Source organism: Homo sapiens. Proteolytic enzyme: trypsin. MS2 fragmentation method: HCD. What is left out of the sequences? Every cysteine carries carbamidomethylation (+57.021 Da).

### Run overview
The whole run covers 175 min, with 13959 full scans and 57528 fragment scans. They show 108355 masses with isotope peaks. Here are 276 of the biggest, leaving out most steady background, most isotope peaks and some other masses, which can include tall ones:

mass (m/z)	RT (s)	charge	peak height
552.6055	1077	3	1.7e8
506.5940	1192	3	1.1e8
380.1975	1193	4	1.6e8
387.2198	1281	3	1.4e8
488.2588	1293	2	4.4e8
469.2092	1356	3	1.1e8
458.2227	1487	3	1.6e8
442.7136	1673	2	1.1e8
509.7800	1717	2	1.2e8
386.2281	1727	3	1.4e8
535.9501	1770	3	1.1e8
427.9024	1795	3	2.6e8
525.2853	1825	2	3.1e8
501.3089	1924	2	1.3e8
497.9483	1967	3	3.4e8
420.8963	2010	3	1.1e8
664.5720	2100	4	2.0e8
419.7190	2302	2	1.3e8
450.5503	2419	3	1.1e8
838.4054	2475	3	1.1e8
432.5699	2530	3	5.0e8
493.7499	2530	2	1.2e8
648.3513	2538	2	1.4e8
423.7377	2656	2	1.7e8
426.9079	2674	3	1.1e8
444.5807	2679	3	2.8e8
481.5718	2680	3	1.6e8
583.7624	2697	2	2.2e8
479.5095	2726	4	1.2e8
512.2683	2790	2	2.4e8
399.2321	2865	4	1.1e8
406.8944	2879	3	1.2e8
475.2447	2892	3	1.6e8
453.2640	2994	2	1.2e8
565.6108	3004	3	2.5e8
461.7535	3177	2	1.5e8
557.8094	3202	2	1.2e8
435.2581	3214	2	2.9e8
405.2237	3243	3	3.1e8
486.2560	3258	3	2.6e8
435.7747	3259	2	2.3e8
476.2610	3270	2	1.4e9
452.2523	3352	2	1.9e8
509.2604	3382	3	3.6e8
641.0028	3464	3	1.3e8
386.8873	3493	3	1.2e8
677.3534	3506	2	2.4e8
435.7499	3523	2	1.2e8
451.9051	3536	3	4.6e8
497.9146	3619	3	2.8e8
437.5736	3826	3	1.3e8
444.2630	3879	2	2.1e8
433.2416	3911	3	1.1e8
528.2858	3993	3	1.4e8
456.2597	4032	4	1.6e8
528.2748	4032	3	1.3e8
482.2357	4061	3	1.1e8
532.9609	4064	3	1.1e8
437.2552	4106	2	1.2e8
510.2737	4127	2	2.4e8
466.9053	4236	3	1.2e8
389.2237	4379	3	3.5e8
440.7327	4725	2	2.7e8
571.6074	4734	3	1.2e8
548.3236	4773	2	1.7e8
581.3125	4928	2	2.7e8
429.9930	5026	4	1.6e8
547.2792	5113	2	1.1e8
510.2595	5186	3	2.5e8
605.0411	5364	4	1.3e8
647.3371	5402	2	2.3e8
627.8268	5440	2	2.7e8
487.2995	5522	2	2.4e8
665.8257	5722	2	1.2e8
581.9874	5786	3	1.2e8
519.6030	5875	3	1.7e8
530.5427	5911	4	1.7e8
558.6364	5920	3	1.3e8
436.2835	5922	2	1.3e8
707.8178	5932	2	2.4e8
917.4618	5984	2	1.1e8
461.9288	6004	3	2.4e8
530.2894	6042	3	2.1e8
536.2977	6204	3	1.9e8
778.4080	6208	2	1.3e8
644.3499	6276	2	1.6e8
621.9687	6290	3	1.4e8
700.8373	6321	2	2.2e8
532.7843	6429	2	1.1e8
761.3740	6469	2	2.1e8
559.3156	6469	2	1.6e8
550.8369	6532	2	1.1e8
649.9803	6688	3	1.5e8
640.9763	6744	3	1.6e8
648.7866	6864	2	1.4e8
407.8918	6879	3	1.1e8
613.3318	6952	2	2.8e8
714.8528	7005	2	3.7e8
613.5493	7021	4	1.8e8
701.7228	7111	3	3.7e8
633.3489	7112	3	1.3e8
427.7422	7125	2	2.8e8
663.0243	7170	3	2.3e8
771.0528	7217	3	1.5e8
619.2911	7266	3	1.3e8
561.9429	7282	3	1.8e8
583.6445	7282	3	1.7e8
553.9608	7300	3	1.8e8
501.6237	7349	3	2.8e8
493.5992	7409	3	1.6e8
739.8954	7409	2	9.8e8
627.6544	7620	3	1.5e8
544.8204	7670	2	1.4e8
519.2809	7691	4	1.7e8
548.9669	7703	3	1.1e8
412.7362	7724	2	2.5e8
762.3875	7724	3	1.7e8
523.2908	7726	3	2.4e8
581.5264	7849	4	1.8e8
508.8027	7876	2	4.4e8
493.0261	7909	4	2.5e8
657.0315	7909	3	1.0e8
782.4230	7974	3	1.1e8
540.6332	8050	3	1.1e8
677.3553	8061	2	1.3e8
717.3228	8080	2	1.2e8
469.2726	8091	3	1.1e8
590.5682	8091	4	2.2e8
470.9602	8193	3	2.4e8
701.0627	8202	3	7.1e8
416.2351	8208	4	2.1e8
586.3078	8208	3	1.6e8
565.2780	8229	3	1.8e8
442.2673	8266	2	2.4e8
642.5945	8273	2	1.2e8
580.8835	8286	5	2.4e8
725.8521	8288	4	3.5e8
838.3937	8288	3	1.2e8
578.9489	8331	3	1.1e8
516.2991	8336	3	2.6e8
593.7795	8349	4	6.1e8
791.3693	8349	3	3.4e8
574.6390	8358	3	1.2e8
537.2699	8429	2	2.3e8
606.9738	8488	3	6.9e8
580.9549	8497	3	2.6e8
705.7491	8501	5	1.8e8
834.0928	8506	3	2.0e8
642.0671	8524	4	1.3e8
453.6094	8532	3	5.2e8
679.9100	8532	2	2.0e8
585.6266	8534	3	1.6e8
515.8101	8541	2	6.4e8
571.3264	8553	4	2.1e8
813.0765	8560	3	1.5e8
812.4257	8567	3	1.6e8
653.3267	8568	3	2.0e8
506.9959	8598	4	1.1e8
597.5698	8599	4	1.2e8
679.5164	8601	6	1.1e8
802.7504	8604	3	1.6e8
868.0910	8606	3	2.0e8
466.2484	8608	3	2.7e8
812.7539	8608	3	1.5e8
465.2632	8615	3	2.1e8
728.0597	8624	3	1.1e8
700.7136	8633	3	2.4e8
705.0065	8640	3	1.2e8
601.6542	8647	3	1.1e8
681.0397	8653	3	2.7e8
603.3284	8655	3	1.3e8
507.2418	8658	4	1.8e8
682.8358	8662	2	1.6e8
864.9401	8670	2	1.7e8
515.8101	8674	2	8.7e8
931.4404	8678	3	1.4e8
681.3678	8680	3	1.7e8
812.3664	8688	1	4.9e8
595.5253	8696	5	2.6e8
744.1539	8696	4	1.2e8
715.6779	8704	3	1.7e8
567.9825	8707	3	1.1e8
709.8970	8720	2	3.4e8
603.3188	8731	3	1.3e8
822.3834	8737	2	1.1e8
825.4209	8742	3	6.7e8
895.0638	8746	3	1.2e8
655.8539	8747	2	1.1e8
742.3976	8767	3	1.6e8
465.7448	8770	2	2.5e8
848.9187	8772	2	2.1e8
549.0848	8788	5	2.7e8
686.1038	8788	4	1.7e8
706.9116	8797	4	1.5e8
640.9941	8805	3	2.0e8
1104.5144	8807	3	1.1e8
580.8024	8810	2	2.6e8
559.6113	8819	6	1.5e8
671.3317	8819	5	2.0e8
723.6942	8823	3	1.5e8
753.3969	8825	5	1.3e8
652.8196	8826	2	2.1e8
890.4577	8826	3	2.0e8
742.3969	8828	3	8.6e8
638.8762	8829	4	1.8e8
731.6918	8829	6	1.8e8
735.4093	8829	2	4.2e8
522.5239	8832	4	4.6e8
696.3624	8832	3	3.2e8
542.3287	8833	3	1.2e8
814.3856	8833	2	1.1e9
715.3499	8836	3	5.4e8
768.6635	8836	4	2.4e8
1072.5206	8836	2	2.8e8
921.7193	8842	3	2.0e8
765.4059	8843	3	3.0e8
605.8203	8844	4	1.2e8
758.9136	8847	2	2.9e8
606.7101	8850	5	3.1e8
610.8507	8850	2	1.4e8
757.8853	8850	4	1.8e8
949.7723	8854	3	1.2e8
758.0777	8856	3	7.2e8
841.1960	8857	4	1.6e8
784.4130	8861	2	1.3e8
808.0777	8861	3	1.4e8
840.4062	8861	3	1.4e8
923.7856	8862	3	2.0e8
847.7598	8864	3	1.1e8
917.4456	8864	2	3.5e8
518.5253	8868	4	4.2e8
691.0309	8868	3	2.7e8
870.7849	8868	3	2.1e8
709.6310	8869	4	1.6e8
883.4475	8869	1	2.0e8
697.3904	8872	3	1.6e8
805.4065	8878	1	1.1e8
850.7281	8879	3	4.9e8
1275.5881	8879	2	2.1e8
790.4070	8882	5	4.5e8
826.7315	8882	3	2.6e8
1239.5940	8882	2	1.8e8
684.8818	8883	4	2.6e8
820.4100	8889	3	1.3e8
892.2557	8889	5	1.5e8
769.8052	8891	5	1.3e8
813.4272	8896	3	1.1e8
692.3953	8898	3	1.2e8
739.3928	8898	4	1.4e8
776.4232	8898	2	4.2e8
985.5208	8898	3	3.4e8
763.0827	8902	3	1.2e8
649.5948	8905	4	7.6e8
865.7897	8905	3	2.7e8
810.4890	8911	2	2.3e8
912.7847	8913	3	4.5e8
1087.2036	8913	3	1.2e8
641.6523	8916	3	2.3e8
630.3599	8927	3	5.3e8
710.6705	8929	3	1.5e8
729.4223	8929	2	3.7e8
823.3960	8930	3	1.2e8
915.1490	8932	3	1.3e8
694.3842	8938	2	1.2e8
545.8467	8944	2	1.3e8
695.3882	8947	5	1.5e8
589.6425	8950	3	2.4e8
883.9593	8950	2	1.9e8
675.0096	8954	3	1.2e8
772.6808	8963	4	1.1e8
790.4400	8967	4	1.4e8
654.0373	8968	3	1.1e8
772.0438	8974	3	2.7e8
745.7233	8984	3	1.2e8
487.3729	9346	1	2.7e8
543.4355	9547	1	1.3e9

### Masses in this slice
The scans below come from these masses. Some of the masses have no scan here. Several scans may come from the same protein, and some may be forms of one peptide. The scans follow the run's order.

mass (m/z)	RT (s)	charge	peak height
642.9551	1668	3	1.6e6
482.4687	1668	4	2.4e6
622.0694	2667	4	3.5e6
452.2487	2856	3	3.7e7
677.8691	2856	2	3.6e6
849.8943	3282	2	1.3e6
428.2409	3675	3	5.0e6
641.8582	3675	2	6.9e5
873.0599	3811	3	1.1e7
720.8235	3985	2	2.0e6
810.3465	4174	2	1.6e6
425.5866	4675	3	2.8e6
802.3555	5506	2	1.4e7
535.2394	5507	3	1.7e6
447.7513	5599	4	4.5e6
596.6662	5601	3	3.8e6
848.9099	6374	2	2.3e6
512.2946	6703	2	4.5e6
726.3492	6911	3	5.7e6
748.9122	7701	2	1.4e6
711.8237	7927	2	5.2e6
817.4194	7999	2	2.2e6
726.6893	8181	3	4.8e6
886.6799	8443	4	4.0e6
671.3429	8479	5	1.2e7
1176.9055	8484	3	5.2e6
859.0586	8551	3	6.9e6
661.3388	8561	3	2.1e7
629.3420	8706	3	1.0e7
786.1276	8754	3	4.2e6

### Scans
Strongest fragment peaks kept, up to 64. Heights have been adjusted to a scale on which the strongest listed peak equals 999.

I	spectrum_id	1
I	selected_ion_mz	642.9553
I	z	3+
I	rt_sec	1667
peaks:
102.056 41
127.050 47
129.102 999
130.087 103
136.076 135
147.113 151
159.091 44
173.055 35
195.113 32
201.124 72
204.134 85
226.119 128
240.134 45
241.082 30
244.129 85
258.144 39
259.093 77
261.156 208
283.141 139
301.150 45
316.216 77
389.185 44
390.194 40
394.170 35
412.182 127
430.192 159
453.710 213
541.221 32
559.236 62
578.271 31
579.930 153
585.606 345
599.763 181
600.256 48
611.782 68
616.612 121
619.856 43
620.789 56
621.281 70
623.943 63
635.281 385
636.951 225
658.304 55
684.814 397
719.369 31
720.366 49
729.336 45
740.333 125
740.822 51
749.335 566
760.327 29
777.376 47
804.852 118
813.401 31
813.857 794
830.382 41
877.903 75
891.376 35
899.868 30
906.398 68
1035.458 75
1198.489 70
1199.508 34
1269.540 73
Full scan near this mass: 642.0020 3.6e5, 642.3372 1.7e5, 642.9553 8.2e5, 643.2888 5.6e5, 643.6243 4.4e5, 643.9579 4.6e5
What each peak is:
147.113 → y1
204.134 → y2
261.156 → y3
390.194 → y4
777.376 → y7
389.185 → y7++
906.398 → y8
453.710 → y8++
1035.458 → y9
599.763 → y10++
1269.540 → y11
635.281 → y11++
684.814 → y12++
749.335 → y13++
813.857 → y14++
877.903 → y15++
585.606 → y15+++
623.943 → y16+++
173.055 → b2
301.150 → b3
430.192 → b4
559.236 → b5
658.304 → b6
729.336 → b7
129.102 → y1-H2O
130.087 → y1-NH3
244.129 → y3-NH3
740.333 → y13-H2O++
740.822 → y13-NH3++
804.852 → y14-H2O++
283.141 → b3-H2O
412.182 → b4-H2O
541.221 → b5-H2O
636.951 → p-H2O+++
240.134 → internal KE-H2O
241.082 → internal EE-H2O
258.144 → internal KE
259.093 → internal EE
102.056 → imm. E
136.076 → imm. Y
Top candidate: GDKEEVAYEERACEGGK - 0.99

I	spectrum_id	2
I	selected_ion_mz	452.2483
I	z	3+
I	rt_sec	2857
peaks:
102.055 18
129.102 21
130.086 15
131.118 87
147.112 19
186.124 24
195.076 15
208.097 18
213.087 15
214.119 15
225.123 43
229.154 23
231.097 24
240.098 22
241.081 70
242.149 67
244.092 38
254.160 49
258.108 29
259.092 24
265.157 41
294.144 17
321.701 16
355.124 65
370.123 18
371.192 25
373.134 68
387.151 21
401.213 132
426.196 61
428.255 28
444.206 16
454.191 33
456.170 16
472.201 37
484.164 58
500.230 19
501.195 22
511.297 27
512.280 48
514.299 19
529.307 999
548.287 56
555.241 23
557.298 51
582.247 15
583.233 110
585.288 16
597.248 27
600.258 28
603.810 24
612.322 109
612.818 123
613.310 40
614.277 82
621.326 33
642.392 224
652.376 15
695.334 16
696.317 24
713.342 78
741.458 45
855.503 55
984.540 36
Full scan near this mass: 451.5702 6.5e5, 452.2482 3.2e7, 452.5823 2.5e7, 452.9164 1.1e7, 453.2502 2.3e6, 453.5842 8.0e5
What each peak is:
147.112 → y1
529.307 → y4
265.157 → y4++
642.392 → y5
321.701 → y5++
741.458 → y6
855.503 → y7
428.255 → y7++
984.540 → y8
557.298 → y9++
621.326 → y10++
242.149 → b2
371.192 → b3
500.230 → b4
614.277 → b5
713.342 → b6
129.102 → y1-H2O
130.086 → y1-NH3
511.297 → y4-H2O
512.280 → y4-NH3
548.287 → y9-H2O++
612.322 → y10-H2O++
612.818 → y10-NH3++
225.123 → b2-NH3
597.248 → b5-NH3
695.334 → b6-H2O
696.317 → b6-NH3
186.124 → internal NV-CO
214.119 → internal NV
231.097 → internal EE-CO
240.098 → internal QE-H2O
241.081 → internal EE-H2O
244.092 → internal EN
254.160 → internal PR
258.108 → internal QE
259.092 → internal EE
355.124 → internal EEN-H2O
373.134 → internal EEN
387.151 → internal QEE
472.201 → internal EENV
501.195 → internal QEEN
102.055 → imm. E
Top candidate: IQEENVIPREK - 0.99

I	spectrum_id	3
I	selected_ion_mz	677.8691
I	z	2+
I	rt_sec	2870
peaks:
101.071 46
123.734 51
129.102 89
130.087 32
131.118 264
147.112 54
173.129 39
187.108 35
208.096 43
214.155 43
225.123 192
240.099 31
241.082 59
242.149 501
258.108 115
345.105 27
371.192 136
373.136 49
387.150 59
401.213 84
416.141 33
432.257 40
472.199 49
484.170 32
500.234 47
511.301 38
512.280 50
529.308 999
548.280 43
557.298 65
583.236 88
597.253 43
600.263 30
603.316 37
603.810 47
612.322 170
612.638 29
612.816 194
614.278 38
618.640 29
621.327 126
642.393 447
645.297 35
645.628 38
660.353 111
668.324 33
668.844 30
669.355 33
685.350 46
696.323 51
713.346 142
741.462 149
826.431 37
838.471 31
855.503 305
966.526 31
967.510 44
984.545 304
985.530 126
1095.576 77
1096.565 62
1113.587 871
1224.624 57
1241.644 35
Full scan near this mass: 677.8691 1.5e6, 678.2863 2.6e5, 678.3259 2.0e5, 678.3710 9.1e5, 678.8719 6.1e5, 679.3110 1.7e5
The same neutral mass as scan 2, at another charge and at about the same time. The peaks in common include scan 2's y1, y4, y5, y6, y7, y8, y9++ and y10++.
What each peak is:
147.112 → y1
432.257 → y3
529.308 → y4
642.393 → y5
741.462 → y6
855.503 → y7
984.545 → y8
1113.587 → y9
557.298 → y9++
1241.644 → y10
621.327 → y10++
242.149 → b2
371.192 → b3
500.234 → b4
614.278 → b5
713.346 → b6
826.431 → b7
129.102 → y1-H2O
130.087 → y1-NH3
511.301 → y4-H2O
512.280 → y4-NH3
838.471 → y7-NH3
966.526 → y8-H2O
1095.576 → y9-H2O
1096.565 → y9-NH3
1224.624 → y10-NH3
612.322 → y10-H2O++
612.816 → y10-NH3++
225.123 → b2-NH3
597.253 → b5-NH3
696.323 → b6-NH3
214.155 → a2
685.350 → a6
669.355 → p-NH3++
240.099 → internal QE-H2O
258.108 → internal QE
373.136 → internal EEN
387.150 → internal QEE
101.071 → imm. Q
Top candidate: IQEENVIPREK - 0.99

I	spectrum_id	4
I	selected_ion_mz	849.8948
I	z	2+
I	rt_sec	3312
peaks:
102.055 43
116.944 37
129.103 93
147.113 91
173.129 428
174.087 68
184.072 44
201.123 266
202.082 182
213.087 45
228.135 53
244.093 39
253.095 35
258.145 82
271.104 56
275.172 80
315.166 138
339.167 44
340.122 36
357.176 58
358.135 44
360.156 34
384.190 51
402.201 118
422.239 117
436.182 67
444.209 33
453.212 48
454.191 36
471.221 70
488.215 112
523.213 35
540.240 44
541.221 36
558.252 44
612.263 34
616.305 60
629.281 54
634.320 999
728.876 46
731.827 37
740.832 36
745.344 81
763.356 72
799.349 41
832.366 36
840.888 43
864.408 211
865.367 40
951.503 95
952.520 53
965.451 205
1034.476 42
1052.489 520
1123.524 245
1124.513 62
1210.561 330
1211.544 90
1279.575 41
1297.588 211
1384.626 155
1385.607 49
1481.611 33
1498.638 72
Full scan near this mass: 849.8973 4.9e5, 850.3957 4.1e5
What each peak is:
147.113 → y1
275.172 → y2
422.239 → y3
634.320 → y5
763.356 → y6
864.408 → y7
965.451 → y8
1052.489 → y9
1123.524 → y10
1210.561 → y11
1297.588 → y12
1384.626 → y13
201.123 → b2
315.166 → b3
402.201 → b4
129.103 → y1-H2O
258.145 → y2-NH3
616.305 → y5-H2O
745.344 → y6-H2O
1034.476 → y9-H2O
1279.575 → y12-H2O
740.832 → y14-H2O++
384.190 → b4-H2O
471.221 → b5-H2O
558.252 → b6-H2O
173.129 → a2
840.888 → p-H2O++
174.087 → internal NS-CO
184.072 → internal NS-H2O
202.082 → internal NS
213.087 → internal PD
228.135 → internal LN
360.156 → internal PDF
488.215 → internal PDFQ
102.055 → imm. E
Top candidate: SLNSSSASTTEPDFQK - 0.99

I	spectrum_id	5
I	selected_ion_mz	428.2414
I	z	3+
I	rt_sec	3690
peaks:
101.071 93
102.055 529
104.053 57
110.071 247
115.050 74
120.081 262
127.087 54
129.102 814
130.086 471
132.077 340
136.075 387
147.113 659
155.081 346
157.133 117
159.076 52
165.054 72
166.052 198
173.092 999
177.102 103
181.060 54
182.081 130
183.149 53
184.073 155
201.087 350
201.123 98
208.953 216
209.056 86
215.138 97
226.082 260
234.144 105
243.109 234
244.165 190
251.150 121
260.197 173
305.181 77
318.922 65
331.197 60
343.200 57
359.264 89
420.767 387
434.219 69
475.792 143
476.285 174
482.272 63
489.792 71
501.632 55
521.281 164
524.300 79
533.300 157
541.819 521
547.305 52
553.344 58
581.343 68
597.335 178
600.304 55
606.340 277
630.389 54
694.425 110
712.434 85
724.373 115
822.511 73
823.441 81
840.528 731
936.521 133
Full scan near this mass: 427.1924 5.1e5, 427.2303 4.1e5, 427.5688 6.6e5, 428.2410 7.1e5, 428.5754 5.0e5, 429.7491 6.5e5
What each peak is:
147.113 → y1
260.197 → y2
359.264 → y3
630.389 → y5
840.528 → y7
420.767 → y7++
541.819 → y9++
606.340 → y10++
201.087 → b2
129.102 → y1-H2O
130.086 → y1-NH3
822.511 → y7-H2O
475.792 → y8-H2O++
476.285 → y8-NH3++
533.300 → y9-NH3++
597.335 → y10-H2O++
173.092 → a2
243.109 → internal NQ
482.272 → internal PIRD
581.343 → internal PIRDV
694.425 → internal PIRDVL
101.071 → imm. Q
102.055 → imm. E
Top candidate: AENQPIRDVLK - 0.99

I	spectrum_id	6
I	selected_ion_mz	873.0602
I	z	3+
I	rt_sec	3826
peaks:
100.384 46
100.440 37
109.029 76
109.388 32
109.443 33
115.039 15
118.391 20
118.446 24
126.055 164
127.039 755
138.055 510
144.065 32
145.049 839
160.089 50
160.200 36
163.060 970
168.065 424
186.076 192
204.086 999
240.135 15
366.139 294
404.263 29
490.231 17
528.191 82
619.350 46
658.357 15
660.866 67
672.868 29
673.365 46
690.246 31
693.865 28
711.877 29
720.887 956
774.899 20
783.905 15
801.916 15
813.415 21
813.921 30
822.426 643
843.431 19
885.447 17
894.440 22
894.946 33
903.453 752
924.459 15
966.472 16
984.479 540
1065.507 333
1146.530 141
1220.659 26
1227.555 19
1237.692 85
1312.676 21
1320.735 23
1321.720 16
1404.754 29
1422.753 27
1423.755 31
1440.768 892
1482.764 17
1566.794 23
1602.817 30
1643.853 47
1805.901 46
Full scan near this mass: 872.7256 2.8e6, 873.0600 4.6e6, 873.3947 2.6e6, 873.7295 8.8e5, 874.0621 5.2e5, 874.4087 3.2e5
What each peak is: no ion series assigned
Top candidate: no peptide assigned

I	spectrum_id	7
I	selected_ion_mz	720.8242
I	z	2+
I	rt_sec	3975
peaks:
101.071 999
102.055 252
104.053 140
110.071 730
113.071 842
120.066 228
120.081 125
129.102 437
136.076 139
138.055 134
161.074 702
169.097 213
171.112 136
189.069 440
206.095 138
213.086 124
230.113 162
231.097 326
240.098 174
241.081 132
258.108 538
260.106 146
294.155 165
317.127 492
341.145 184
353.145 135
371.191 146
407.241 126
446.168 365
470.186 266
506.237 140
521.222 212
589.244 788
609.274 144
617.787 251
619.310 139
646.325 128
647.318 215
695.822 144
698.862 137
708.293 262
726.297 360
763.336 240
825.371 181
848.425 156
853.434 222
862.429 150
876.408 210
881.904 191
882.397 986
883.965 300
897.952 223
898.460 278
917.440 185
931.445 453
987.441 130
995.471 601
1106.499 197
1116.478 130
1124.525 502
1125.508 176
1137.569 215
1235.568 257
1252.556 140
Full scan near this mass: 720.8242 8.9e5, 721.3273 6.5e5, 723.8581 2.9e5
What each peak is:
120.066 → y1
589.244 → y5
726.297 → y6
825.371 → y7
882.397 → y8
995.471 → y9
1124.525 → y10
1252.556 → y11
189.069 → b2
317.127 → b3
446.168 → b4
102.055 → y1-H2O
231.097 → y2-H2O
708.293 → y6-H2O
1106.499 → y10-H2O
1235.568 → y11-NH3
617.787 → y11-H2O++
931.445 → b9-H2O
161.074 → a2
171.112 → internal LG
213.086 → internal PD
230.113 → internal QE-CO
240.098 → internal QE-H2O
258.108 → internal QE
260.106 → internal MQ
294.155 → internal GVH
341.145 → internal PDQ
371.191 → internal QEL
407.241 → internal LGVH
470.186 → internal PDQE
101.071 → imm. Q
104.053 → imm. M
110.071 → imm. H
Top candidate: GMQELGVHPDQET - 0.99

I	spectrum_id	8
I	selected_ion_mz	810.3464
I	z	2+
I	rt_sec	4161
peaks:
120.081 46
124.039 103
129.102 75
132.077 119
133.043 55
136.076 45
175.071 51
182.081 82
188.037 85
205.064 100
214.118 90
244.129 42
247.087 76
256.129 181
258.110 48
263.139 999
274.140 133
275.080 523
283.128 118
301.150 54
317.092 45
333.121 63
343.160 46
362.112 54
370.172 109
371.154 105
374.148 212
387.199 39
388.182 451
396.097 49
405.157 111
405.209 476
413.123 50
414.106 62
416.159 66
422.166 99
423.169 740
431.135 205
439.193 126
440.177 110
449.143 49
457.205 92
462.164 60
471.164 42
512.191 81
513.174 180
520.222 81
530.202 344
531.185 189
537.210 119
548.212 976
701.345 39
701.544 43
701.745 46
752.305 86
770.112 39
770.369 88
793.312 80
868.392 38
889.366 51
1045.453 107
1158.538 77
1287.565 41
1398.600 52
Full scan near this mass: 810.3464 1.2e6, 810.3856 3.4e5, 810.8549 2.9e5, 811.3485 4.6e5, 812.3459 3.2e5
What each peak is:
182.081 → y1
283.128 → y2
752.305 → y6
889.366 → y7
1045.453 → y9
1158.538 → y10
205.064 → b2
333.121 → b3
462.164 → b4
868.392 → b8
1398.600 → y12-NH3
136.076 → imm. Y
Top candidate: GM[Oxidation]QELGVHPDQETY - 0.70

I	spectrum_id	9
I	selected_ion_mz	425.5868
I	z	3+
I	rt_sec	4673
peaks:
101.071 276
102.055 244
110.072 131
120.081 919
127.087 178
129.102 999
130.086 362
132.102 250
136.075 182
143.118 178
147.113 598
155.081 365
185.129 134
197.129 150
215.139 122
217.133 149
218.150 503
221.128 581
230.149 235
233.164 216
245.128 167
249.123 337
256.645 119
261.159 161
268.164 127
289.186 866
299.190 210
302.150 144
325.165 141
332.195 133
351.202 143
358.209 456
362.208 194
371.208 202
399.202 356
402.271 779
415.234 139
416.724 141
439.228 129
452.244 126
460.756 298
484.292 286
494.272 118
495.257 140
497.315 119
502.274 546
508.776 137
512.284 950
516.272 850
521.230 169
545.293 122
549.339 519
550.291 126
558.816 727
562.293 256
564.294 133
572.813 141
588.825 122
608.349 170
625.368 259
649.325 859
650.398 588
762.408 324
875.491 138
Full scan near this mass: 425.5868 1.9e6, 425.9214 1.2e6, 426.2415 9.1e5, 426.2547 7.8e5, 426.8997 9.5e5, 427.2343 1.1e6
What each peak is:
147.113 → y1
218.150 → y2
289.186 → y3
402.271 → y4
549.339 → y5
230.149 → b2
358.209 → b3
512.284 → b5
256.645 → b5++
625.368 → b6
129.102 → y1-H2O
130.086 → y1-NH3
494.272 → b5-H2O
495.257 → b5-NH3
268.164 → internal PGI
332.195 → internal FIA
362.208 → internal ITF
101.071 → imm. Q
120.081 → imm. F
Top candidate: TKQPGITFIAAK - 0.99

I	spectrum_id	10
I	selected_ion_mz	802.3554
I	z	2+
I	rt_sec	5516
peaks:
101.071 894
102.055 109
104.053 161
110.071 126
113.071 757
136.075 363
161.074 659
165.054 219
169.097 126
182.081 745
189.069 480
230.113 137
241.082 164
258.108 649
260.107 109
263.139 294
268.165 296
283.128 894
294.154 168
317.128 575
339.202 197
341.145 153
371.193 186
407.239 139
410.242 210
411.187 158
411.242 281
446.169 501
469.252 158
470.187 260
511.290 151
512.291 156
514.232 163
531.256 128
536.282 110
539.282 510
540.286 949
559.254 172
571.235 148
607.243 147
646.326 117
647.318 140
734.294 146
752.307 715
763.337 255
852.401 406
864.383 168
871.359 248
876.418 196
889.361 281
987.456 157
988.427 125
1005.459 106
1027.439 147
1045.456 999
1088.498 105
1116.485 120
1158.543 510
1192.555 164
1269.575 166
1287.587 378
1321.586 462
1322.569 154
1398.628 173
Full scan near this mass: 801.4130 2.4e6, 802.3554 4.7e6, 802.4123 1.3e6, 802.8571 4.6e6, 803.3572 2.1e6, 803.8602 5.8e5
Relative to scan 7, the neutral mass is about 163.06 Da heavier. Recurring here: scan 7's b2, b3 and b4. Shifted by that mass: scan 7's y1 to 283.128 (y2 here), y5 to 752.307 (y6 here), y6 to 889.361 (y7 here), y7 to 988.427 (y8 here), y8 to 1045.456 (y9 here).
What each peak is:
182.081 → y1
283.128 → y2
752.307 → y6
889.361 → y7
988.427 → y8
1045.456 → y9
1158.543 → y10
1287.587 → y11
189.069 → b2
317.128 → b3
446.169 → b4
559.254 → b5
852.401 → b8
1321.586 → b12
734.294 → y6-H2O
871.359 → y7-H2O
1027.439 → y9-H2O
514.232 → y9-H2O++
1269.575 → y11-H2O
1398.628 → y12-NH3
161.074 → a2
531.256 → a5
230.113 → internal QE-CO
258.108 → internal QE
260.107 → internal MQ
294.154 → internal GVH
341.145 → internal PDQ
371.193 → internal QEL
407.239 → internal LGVH
470.187 → internal PDQE
571.235 → internal PDQET
101.071 → imm. Q
102.055 → imm. E
104.053 → imm. M
110.071 → imm. H
136.075 → imm. Y
Top candidate: GMQELGVHPDQETY - 0.99

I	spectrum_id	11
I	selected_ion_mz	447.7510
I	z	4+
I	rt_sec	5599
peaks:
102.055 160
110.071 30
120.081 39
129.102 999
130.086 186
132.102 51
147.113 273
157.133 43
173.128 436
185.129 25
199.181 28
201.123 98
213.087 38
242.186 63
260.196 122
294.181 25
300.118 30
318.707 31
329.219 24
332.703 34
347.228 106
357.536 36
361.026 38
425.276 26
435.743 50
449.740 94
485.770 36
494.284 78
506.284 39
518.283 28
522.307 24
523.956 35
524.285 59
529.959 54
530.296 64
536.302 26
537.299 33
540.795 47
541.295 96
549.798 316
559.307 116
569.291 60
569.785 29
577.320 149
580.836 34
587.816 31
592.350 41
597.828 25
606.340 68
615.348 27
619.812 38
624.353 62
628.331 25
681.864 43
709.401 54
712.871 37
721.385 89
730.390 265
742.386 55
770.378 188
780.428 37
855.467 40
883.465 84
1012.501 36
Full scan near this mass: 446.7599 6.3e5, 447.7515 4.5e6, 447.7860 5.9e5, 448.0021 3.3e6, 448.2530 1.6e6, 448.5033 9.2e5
What each peak is:
147.113 → y1
260.196 → y2
347.228 → y3
577.320 → y5
580.836 → y10++
624.353 → y11++
681.864 → y12++
730.390 → y13++
529.959 → y14+++
201.123 → b2
329.219 → b3
541.295 → b5
628.331 → b6
485.770 → b9++
549.798 → b10++
606.340 → b11++
721.385 → b13++
129.102 → y1-H2O
130.086 → y1-NH3
242.186 → y2-H2O
559.307 → y5-H2O
615.348 → y11-H2O++
540.795 → b10-H2O++
597.828 → b11-NH3++
712.871 → b13-NH3++
173.128 → a2
213.087 → internal PD
300.118 → internal PDS
102.055 → imm. E
530.296 → y14+++ isotope
Top candidate: SLKPDSVRSQLETSLK - 0.99

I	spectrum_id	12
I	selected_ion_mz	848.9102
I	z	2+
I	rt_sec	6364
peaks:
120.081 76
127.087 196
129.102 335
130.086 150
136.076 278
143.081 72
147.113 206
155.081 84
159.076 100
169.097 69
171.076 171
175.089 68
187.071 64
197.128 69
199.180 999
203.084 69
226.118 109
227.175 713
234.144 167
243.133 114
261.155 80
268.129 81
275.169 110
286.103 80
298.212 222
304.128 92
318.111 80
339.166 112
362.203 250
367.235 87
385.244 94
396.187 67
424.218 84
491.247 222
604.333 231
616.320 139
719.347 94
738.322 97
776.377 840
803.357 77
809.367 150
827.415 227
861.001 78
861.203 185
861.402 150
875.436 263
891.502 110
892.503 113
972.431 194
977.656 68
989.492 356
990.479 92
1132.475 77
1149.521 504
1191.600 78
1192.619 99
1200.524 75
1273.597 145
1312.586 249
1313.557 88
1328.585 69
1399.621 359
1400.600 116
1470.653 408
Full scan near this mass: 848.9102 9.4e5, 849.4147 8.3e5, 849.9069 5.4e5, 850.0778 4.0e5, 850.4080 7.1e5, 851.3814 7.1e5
What each peak is:
147.113 → y1
234.144 → y2
362.203 → y4
491.247 → y5
604.333 → y6
719.347 → y7
776.377 → y8
875.436 → y9
989.492 → y10
1149.521 → y11
1312.586 → y12
1399.621 → y13
1470.653 → y14
227.175 → b2
298.212 → b3
385.244 → b4
129.102 → y1-H2O
130.086 → y1-NH3
367.235 → b4-H2O
199.180 → a2
159.076 → internal AS
187.071 → internal EG
243.133 → internal IE
136.076 → imm. Y
Top candidate: LIASYCNVGDIEGASK - 0.99

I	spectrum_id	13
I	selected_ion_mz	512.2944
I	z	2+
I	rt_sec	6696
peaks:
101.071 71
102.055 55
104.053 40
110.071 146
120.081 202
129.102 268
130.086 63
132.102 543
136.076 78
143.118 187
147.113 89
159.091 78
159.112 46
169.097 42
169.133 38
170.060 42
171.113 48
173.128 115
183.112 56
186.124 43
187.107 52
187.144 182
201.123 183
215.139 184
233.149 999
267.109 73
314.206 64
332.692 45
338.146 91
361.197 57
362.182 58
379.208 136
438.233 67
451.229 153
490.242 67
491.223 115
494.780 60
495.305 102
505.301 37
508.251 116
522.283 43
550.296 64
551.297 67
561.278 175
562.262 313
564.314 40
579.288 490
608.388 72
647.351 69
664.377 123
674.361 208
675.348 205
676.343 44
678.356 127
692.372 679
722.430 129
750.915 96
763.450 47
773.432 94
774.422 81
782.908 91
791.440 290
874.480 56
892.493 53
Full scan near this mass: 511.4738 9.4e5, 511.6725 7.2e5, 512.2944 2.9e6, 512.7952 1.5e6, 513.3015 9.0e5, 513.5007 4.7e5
What each peak is:
132.102 → y1
233.149 → y2
379.208 → b3
508.251 → b4
579.288 → b5
692.372 → b6
791.440 → b7
892.493 → b8
215.139 → y2-H2O
314.206 → y3-H2O
361.197 → b3-H2O
362.182 → b3-NH3
490.242 → b4-H2O
491.223 → b4-NH3
561.278 → b5-H2O
562.262 → b5-NH3
674.361 → b6-H2O
675.348 → b6-NH3
773.432 → b7-H2O
874.480 → b8-H2O
438.233 → b8-NH3++
101.071 → a1
551.297 → a5
664.377 → a6
763.450 → a7
173.128 → internal VT-CO
183.112 → internal VT-H2O
201.123 → internal VT
267.109 → internal HE
338.146 → internal HEA
451.229 → internal LHEA
102.055 → imm. E
110.071 → imm. H
Top candidate: QLHEAIVTL - 0.99

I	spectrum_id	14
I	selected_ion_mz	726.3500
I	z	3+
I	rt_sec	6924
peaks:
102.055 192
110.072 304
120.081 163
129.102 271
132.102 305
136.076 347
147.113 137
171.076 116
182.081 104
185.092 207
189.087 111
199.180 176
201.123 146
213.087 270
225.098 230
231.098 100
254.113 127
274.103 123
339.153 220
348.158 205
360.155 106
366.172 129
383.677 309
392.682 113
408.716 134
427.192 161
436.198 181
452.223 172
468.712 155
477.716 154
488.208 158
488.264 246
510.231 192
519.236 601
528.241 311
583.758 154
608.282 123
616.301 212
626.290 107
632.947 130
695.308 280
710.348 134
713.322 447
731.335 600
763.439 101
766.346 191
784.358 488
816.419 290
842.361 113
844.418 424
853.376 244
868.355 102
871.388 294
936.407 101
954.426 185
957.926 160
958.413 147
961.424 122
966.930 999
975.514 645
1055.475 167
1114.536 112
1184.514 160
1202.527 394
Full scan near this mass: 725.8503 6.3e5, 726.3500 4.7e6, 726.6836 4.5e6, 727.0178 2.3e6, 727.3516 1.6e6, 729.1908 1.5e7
What each peak is:
132.102 → y1
763.439 → y6
975.514 → y8
488.264 → y8++
225.098 → b2
452.223 → b4
626.290 → b6
713.322 → b7
784.358 → b8
392.682 → b8++
871.388 → b9
436.198 → b9++
1202.527 → b12
966.930 → b18++
608.282 → b6-H2O
695.308 → b7-H2O
348.158 → b7-H2O++
766.346 → b8-H2O
383.677 → b8-H2O++
853.376 → b9-H2O
427.192 → b9-H2O++
954.426 → b10-H2O
477.716 → b10-H2O++
1055.475 → b11-H2O
528.241 → b11-H2O++
1184.514 → b12-H2O
957.926 → b18-H2O++
958.413 → b18-NH3++
171.076 → internal ST-H2O
185.092 → internal PD-CO
189.087 → internal ST
201.123 → internal SL
213.087 → internal PD
231.098 → internal TE
360.155 → internal PDF
731.335 → internal PDFQKD
102.055 → imm. E
110.072 → imm. H
120.081 → imm. F
Top candidate: HSLNSSSASTTEPDFQKDIL - 0.99

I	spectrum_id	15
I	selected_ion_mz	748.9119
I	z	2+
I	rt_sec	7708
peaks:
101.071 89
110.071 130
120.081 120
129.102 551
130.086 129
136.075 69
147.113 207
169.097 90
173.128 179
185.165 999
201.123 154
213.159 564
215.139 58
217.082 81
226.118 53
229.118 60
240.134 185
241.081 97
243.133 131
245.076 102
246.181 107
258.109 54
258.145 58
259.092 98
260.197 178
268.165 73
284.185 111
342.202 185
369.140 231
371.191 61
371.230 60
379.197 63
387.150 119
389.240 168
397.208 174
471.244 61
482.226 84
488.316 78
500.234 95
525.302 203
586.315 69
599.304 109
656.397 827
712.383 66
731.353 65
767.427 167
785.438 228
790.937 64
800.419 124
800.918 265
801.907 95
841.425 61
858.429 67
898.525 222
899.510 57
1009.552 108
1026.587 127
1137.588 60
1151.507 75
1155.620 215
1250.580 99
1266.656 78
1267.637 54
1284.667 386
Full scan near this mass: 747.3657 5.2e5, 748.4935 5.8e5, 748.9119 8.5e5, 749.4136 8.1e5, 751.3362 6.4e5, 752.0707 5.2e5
What each peak is:
260.197 → y2
389.240 → y3
656.397 → y6
785.438 → y7
898.525 → y8
1026.587 → y9
1155.620 → y10
1284.667 → y11
213.159 → b2
342.202 → b3
471.244 → b4
599.304 → b5
712.383 → b6
841.425 → b7
371.230 → y3-H2O
767.427 → y7-H2O
1009.552 → y9-NH3
1266.656 → y11-H2O
1267.637 → y11-NH3
185.165 → a2
169.097 → internal PA
201.123 → internal VE-CO
215.139 → internal IE-CO
229.118 → internal VE
240.134 → internal EK-H2O
241.081 → internal EE-H2O
243.133 → internal IE
258.109 → internal EQ
258.145 → internal EK
259.092 → internal EE
268.165 → internal PAV
369.140 → internal EEQ-H2O
371.191 → internal EQL
387.150 → internal EEQ
397.208 → internal EPAV
500.234 → internal IEEQ
525.302 → internal PAVEK
101.071 → imm. Q
Top candidate: VIEEQLEPAVEKI - 0.99

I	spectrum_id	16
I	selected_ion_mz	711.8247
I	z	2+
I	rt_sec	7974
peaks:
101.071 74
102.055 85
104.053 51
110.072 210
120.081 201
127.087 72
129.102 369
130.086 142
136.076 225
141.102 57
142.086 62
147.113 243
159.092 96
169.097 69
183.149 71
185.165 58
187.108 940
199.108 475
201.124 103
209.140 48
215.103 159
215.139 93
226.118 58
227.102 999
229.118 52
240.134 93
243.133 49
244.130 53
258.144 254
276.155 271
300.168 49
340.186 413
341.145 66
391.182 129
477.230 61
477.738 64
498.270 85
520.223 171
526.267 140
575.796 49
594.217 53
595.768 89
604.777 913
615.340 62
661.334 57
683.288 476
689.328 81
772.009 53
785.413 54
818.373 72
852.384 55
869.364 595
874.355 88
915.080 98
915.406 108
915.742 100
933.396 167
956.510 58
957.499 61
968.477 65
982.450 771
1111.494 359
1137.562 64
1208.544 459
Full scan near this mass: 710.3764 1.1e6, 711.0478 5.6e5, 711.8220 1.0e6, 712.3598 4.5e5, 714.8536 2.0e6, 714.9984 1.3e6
What each peak is:
147.113 → y1
276.155 → y2
391.182 → y3
520.223 → y4
683.288 → y5
869.364 → y6
982.450 → y7
1111.494 → y8
1208.544 → y9
604.777 → y9++
215.103 → b2
129.102 → y1-H2O
130.086 → y1-NH3
258.144 → y2-H2O
595.768 → y9-H2O++
187.108 → a2
199.108 → internal PE-CO
215.139 → internal EL-CO
227.102 → internal PE
243.133 → internal EL
300.168 → internal LW
340.186 → internal PEL
526.267 → internal PELW
594.217 → internal WYED
689.328 → internal PELWY
818.373 → internal PELWYE
102.055 → imm. E
136.076 → imm. Y
159.092 → imm. W
Top candidate: DVPELWYEDEK - 0.99

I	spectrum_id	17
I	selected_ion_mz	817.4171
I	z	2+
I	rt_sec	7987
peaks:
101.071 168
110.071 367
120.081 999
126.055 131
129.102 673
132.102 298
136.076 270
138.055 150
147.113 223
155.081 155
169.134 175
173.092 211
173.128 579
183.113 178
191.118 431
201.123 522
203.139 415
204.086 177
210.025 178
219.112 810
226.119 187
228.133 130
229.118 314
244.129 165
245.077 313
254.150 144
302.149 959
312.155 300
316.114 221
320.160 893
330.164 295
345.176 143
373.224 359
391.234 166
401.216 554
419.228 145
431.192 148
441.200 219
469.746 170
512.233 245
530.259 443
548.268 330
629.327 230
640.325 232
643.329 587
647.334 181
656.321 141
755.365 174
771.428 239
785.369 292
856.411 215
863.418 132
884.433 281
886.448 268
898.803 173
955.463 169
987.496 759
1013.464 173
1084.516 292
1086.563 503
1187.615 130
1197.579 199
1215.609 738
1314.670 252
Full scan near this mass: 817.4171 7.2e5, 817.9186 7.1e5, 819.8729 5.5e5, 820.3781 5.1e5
What each peak is:
132.102 → y1
203.139 → y2
643.329 → y6
771.428 → y7
886.448 → y8
987.496 → y9
1086.563 → y10
1215.609 → y11
1314.670 → y12
219.112 → b2
320.160 → b3
419.228 → b4
548.268 → b5
647.334 → b6
863.418 → b8
302.149 → b3-H2O
401.216 → b4-H2O
530.259 → b5-H2O
629.327 → b6-H2O
191.118 → a2
391.234 → a4
155.081 → internal AT-H2O
173.092 → internal AT
173.128 → internal TV-CO
183.113 → internal TV-H2O
201.123 → internal TV
229.118 → internal VE
244.129 → internal DK
245.077 → internal DE
312.155 → internal PVD
316.114 → internal DEA
330.164 → internal TVE
345.176 → internal TDK
441.200 → internal PVDE
512.233 → internal PVDEA
120.081 → imm. F
Top candidate: FATVEVTDKPVDEAL - 0.99

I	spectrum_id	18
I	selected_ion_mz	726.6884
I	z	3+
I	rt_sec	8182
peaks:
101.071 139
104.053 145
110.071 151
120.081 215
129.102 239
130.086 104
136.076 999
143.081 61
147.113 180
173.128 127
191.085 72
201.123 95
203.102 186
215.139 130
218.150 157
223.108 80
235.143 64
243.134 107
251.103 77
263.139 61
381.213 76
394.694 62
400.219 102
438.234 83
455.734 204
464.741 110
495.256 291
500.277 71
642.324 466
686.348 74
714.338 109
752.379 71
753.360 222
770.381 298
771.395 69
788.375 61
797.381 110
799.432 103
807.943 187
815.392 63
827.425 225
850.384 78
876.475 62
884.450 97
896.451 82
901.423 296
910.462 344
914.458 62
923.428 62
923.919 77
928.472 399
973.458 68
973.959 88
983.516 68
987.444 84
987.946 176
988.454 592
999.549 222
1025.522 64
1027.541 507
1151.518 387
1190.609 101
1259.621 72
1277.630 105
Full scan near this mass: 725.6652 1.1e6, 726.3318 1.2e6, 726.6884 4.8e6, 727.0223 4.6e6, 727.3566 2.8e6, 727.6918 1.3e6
What each peak is:
147.113 → y1
218.150 → y2
381.213 → y3
438.234 → y4
495.256 → y5
642.324 → y6
770.381 → y7
901.423 → y8
988.454 → y9
1151.518 → y10
243.134 → b2
714.338 → b6
827.425 → b7
928.472 → b8
464.741 → b8++
1027.541 → b9
1190.609 → b10
1277.630 → b11
129.102 → y1-H2O
130.086 → y1-NH3
201.123 → y2-NH3
753.360 → y7-NH3
910.462 → b8-H2O
455.734 → b8-H2O++
1259.621 → b11-H2O
215.139 → a2
686.348 → a6
799.432 → a7
999.549 → a9
223.108 → internal YS-CO
235.143 → internal VY-CO
251.103 → internal YS
263.139 → internal VY
101.071 → imm. Q
104.053 → imm. M
120.081 → imm. F
136.076 → imm. Y
Top candidate: IEEREGITVYSMQFGGYAK - 0.99

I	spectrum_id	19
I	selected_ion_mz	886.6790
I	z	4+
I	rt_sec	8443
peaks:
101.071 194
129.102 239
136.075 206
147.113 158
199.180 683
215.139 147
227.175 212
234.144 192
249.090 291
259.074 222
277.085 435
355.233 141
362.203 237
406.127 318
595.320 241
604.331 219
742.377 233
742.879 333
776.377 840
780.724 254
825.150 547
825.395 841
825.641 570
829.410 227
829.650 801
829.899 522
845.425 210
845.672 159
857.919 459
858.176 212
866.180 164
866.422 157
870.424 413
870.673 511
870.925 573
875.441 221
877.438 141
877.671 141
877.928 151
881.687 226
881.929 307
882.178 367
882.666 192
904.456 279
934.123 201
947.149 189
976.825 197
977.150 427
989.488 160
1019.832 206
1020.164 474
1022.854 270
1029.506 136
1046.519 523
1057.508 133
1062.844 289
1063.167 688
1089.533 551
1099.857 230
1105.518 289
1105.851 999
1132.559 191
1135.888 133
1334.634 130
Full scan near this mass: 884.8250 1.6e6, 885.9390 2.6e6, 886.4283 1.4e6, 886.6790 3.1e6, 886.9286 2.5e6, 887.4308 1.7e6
What each peak is:
147.113 → y1
234.144 → y2
362.203 → y4
604.331 → y6
776.377 → y8
875.441 → y9
989.488 → y10
904.456 → y24+++
947.149 → y25+++
1022.854 → y27+++
1132.559 → y30+++
277.085 → b2
406.127 → b3
1334.634 → b22++
129.102 → y1-H2O
259.074 → b2-H2O
249.090 → a2
870.424 → p-CH4SO++++
881.929 → p-H2O++++
882.178 → p-NH3++++
101.071 → imm. Q
136.075 → imm. Y
870.673 → p-CH4SO++++ isotope
870.925 → p-CH4SO++++ 2nd isotope
Top candidate: M[Oxidation]EEANIQPNRVTYQRLIASYCNVGDIEGASK isolated at M+1 - 0.85

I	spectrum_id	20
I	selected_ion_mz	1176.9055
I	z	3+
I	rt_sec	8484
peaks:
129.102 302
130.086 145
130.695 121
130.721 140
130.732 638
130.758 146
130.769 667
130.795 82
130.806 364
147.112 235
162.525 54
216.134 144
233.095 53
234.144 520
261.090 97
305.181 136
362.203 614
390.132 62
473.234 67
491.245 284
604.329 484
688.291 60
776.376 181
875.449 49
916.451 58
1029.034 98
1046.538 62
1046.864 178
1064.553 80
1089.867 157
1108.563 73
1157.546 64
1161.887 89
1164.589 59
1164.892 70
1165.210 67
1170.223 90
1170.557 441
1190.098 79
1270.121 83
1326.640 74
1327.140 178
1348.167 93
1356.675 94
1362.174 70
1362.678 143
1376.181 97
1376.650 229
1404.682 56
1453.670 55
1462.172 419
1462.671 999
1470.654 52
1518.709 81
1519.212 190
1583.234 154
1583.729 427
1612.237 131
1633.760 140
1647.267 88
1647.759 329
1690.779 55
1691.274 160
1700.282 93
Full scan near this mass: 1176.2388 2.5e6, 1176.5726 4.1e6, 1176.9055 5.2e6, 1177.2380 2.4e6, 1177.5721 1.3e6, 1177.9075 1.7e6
What each peak is:
147.112 → y1
234.144 → y2
305.181 → y3
362.203 → y4
491.245 → y5
604.329 → y6
776.376 → y8
875.449 → y9
1470.654 → y14
1583.729 → y15
1356.675 → y24++
1046.864 → y28+++
1089.867 → y29+++
261.090 → b2
390.132 → b3
688.291 → b6
916.451 → b15++
1108.563 → b19++
1190.098 → b20++
1270.121 → b21++
1327.140 → b22++
1376.650 → b23++
1462.671 → b25++
1519.212 → b26++
1612.237 → b28++
1647.759 → b29++
1691.274 → b30++
129.102 → y1-H2O
130.086 → y1-NH3
216.134 → y2-H2O
473.234 → y5-H2O
1348.167 → y24-NH3++
1453.670 → b25-H2O++
233.095 → a2
1170.557 → p-H2O+++
Top candidate: MEEANIQPN[Deamidated]RVTYQRLIASYCNVGDIEGASK isolated at M+1 - 0.30; alternatively MEEANIQPNRVTYQRLIASYCNVGDIEGASK isolated at M+2 - 0.25; alternatively MEEANIQPNRVTYQRLIASYCN[Deamidated]VGDIEGASK isolated at M+1 - 0.25; alternatively MEEANIQPNRVTYQ[Deamidated]RLIASYCNVGDIEGASK isolated at M+1 - 0.10

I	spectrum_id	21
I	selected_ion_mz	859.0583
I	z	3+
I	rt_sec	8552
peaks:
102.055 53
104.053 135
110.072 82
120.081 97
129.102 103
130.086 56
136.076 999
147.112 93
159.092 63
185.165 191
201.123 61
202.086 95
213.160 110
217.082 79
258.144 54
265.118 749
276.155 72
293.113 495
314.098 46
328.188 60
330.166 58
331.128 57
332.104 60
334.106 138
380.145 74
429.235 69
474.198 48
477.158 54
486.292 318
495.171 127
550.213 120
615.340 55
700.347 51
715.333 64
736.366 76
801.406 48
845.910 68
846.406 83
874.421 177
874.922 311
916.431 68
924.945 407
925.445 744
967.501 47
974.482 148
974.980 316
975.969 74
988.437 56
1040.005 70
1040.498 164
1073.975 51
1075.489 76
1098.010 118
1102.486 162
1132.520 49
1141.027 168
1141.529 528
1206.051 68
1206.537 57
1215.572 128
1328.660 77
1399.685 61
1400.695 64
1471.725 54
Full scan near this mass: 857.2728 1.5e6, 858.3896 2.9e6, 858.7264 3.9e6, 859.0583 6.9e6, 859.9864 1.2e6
What each peak is:
147.112 → y1
715.333 → y5
988.437 → y7
1102.486 → y8
1215.572 → y9
1328.660 → y10
1399.685 → y11
700.347 → y11++
845.910 → y14++
874.421 → y15++
924.945 → y16++
974.482 → y17++
1040.005 → y18++
1141.027 → y20++
293.113 → b2
380.145 → b3
495.171 → b4
129.102 → y1-H2O
130.086 → y1-NH3
916.431 → y16-NH3++
1132.520 → y20-NH3++
477.158 → b4-H2O
265.118 → a2
201.123 → internal VT
217.082 → internal ES
258.144 → internal VTG
334.106 → internal SDM
102.055 → imm. E
104.053 → imm. M
110.072 → imm. H
136.076 → imm. Y
846.406 → y14++ isotope
874.922 → y15++ isotope
925.445 → y16++ isotope
974.980 → y17++ isotope
1040.498 → y18++ isotope
1141.529 → y20++ isotope
1400.695 → y11 isotope
Top candidate: YESDMVTGGYAALINLCCRHDK isolated at M+2 - 0.99

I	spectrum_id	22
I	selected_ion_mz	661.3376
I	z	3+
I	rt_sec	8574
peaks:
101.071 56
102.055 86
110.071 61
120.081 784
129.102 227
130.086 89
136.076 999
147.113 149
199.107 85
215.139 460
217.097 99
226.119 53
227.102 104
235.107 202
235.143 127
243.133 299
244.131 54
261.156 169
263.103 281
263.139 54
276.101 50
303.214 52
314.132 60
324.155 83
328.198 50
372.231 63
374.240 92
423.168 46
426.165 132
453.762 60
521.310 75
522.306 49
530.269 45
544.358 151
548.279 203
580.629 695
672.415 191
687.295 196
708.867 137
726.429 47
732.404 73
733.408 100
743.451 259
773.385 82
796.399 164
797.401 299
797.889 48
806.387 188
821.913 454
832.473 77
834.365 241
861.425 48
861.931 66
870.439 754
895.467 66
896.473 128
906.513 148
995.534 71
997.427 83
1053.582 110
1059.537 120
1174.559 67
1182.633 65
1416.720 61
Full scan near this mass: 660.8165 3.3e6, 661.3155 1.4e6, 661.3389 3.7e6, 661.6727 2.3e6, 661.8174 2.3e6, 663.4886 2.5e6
What each peak is:
147.113 → y1
303.214 → y2
544.358 → y4
672.415 → y5
743.451 → y6
372.231 → y6++
906.513 → y7
453.762 → y7++
1053.582 → y8
1182.633 → y9
1416.720 → y11
708.867 → y11++
773.385 → y12++
821.913 → y13++
548.279 → y13+++
870.439 → y14++
580.629 → y14+++
243.133 → b2
129.102 → y1-H2O
130.086 → y1-NH3
328.198 → y5-NH3++
726.429 → y6-NH3
861.931 → y14-NH3++
215.139 → a2
199.107 → internal EP-CO
217.097 → internal SF-H2O
227.102 → internal EP
235.107 → internal SF
314.132 → internal PES
324.155 → internal EPP
687.295 → internal PPESFE
101.071 → imm. Q
102.055 → imm. E
120.081 → imm. F
136.076 → imm. Y
Top candidate: IEPPESFEFYAQQLRK - 0.99

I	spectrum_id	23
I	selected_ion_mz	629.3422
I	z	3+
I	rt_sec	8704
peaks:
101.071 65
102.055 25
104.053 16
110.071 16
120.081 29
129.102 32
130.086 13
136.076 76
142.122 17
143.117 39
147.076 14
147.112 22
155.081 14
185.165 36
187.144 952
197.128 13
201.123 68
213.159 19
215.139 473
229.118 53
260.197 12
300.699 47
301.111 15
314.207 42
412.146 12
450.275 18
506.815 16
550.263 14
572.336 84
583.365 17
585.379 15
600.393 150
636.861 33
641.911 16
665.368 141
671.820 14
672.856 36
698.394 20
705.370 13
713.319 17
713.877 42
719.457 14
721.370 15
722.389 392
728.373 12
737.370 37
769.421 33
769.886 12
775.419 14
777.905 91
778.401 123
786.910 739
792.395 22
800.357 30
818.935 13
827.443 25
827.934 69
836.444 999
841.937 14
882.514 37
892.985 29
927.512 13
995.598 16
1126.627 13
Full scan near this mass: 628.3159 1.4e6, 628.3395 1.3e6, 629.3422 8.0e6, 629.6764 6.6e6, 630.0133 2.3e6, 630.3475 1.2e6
What each peak is: no ion series assigned
Top candidate: no reliable match

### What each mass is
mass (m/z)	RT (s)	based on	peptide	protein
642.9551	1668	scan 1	GDKEEVAYEERACEGGK	HEBP1
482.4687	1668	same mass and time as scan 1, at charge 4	GDKEEVAYEERACEGGK	HEBP1
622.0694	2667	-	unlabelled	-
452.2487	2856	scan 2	IQEENVIPREK	LRPPRC
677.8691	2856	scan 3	IQEENVIPREK	LRPPRC
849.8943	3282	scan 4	SLNSSSASTTEPDFQK	LRPPRC
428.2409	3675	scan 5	AENQPIRDVLK	LRPPRC
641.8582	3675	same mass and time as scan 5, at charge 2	AENQPIRDVLK	LRPPRC
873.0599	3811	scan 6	unlabelled	-
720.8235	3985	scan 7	GMQELGVHPDQET	LRPPRC
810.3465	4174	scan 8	GM[Oxidation]QELGVHPDQETY (uncertain)	LRPPRC, if the peptide is right
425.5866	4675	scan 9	TKQPGITFIAAK	CTSD
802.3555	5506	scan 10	GMQELGVHPDQETY	LRPPRC
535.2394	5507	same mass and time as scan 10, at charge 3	GMQELGVHPDQETY	LRPPRC
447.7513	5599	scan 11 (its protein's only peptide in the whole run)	SLKPDSVRSQLETSLK	AKR7A2 (or a close relative) (rests on one peptide)
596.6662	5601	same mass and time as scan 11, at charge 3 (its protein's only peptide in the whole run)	SLKPDSVRSQLETSLK	AKR7A2 (or a close relative) (rests on one peptide)
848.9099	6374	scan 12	LIASYCNVGDIEGASK	LRPPRC
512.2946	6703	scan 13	QLHEAIVTL	LRPPRC
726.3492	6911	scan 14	HSLNSSSASTTEPDFQKDIL	LRPPRC
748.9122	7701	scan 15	VIEEQLEPAVEKI	LRPPRC
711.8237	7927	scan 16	DVPELWYEDEK	LRPPRC
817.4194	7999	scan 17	FATVEVTDKPVDEAL	HEBP1
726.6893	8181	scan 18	IEEREGITVYSMQFGGYAK	HEBP1
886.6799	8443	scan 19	M[Oxidation]EEANIQPNRVTYQRLIASYCNVGDIEGASK isolated at M+1	LRPPRC
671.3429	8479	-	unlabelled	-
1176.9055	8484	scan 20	MEEANIQPN[Deamidated]RVTYQRLIASYCNVGDIEGASK isolated at M+1 (uncertain)	LRPPRC
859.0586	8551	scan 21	YESDMVTGGYAALINLCCRHDK isolated at M+2	LRPPRC
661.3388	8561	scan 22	IEPPESFEFYAQQLRK	LRPPRC
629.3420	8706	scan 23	unlabelled	-
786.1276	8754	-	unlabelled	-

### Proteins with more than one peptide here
- Scans 1, 17 and 18: 3 peptides of Heme-binding protein 1 (HEBP1, Q9NRV9). These scans cover residues 24-55 and 122-140 of its 189 residues.
- Scans 2, 3, 4, 5, 7, 10, 12, 13, 14, 15, 16, 19, 20, 21 and 22: 13 peptides of Leucine-rich PPR motif-containing protein, mitochondrial (LRPPRC, P42704). These scans cover residues 188-218, 464-477, 673-683, 705-726, 807-815, 981-991, 1010-1040, 1225-1237 and 1373-1388 of its 1394 residues. Scan 8 may belong here too.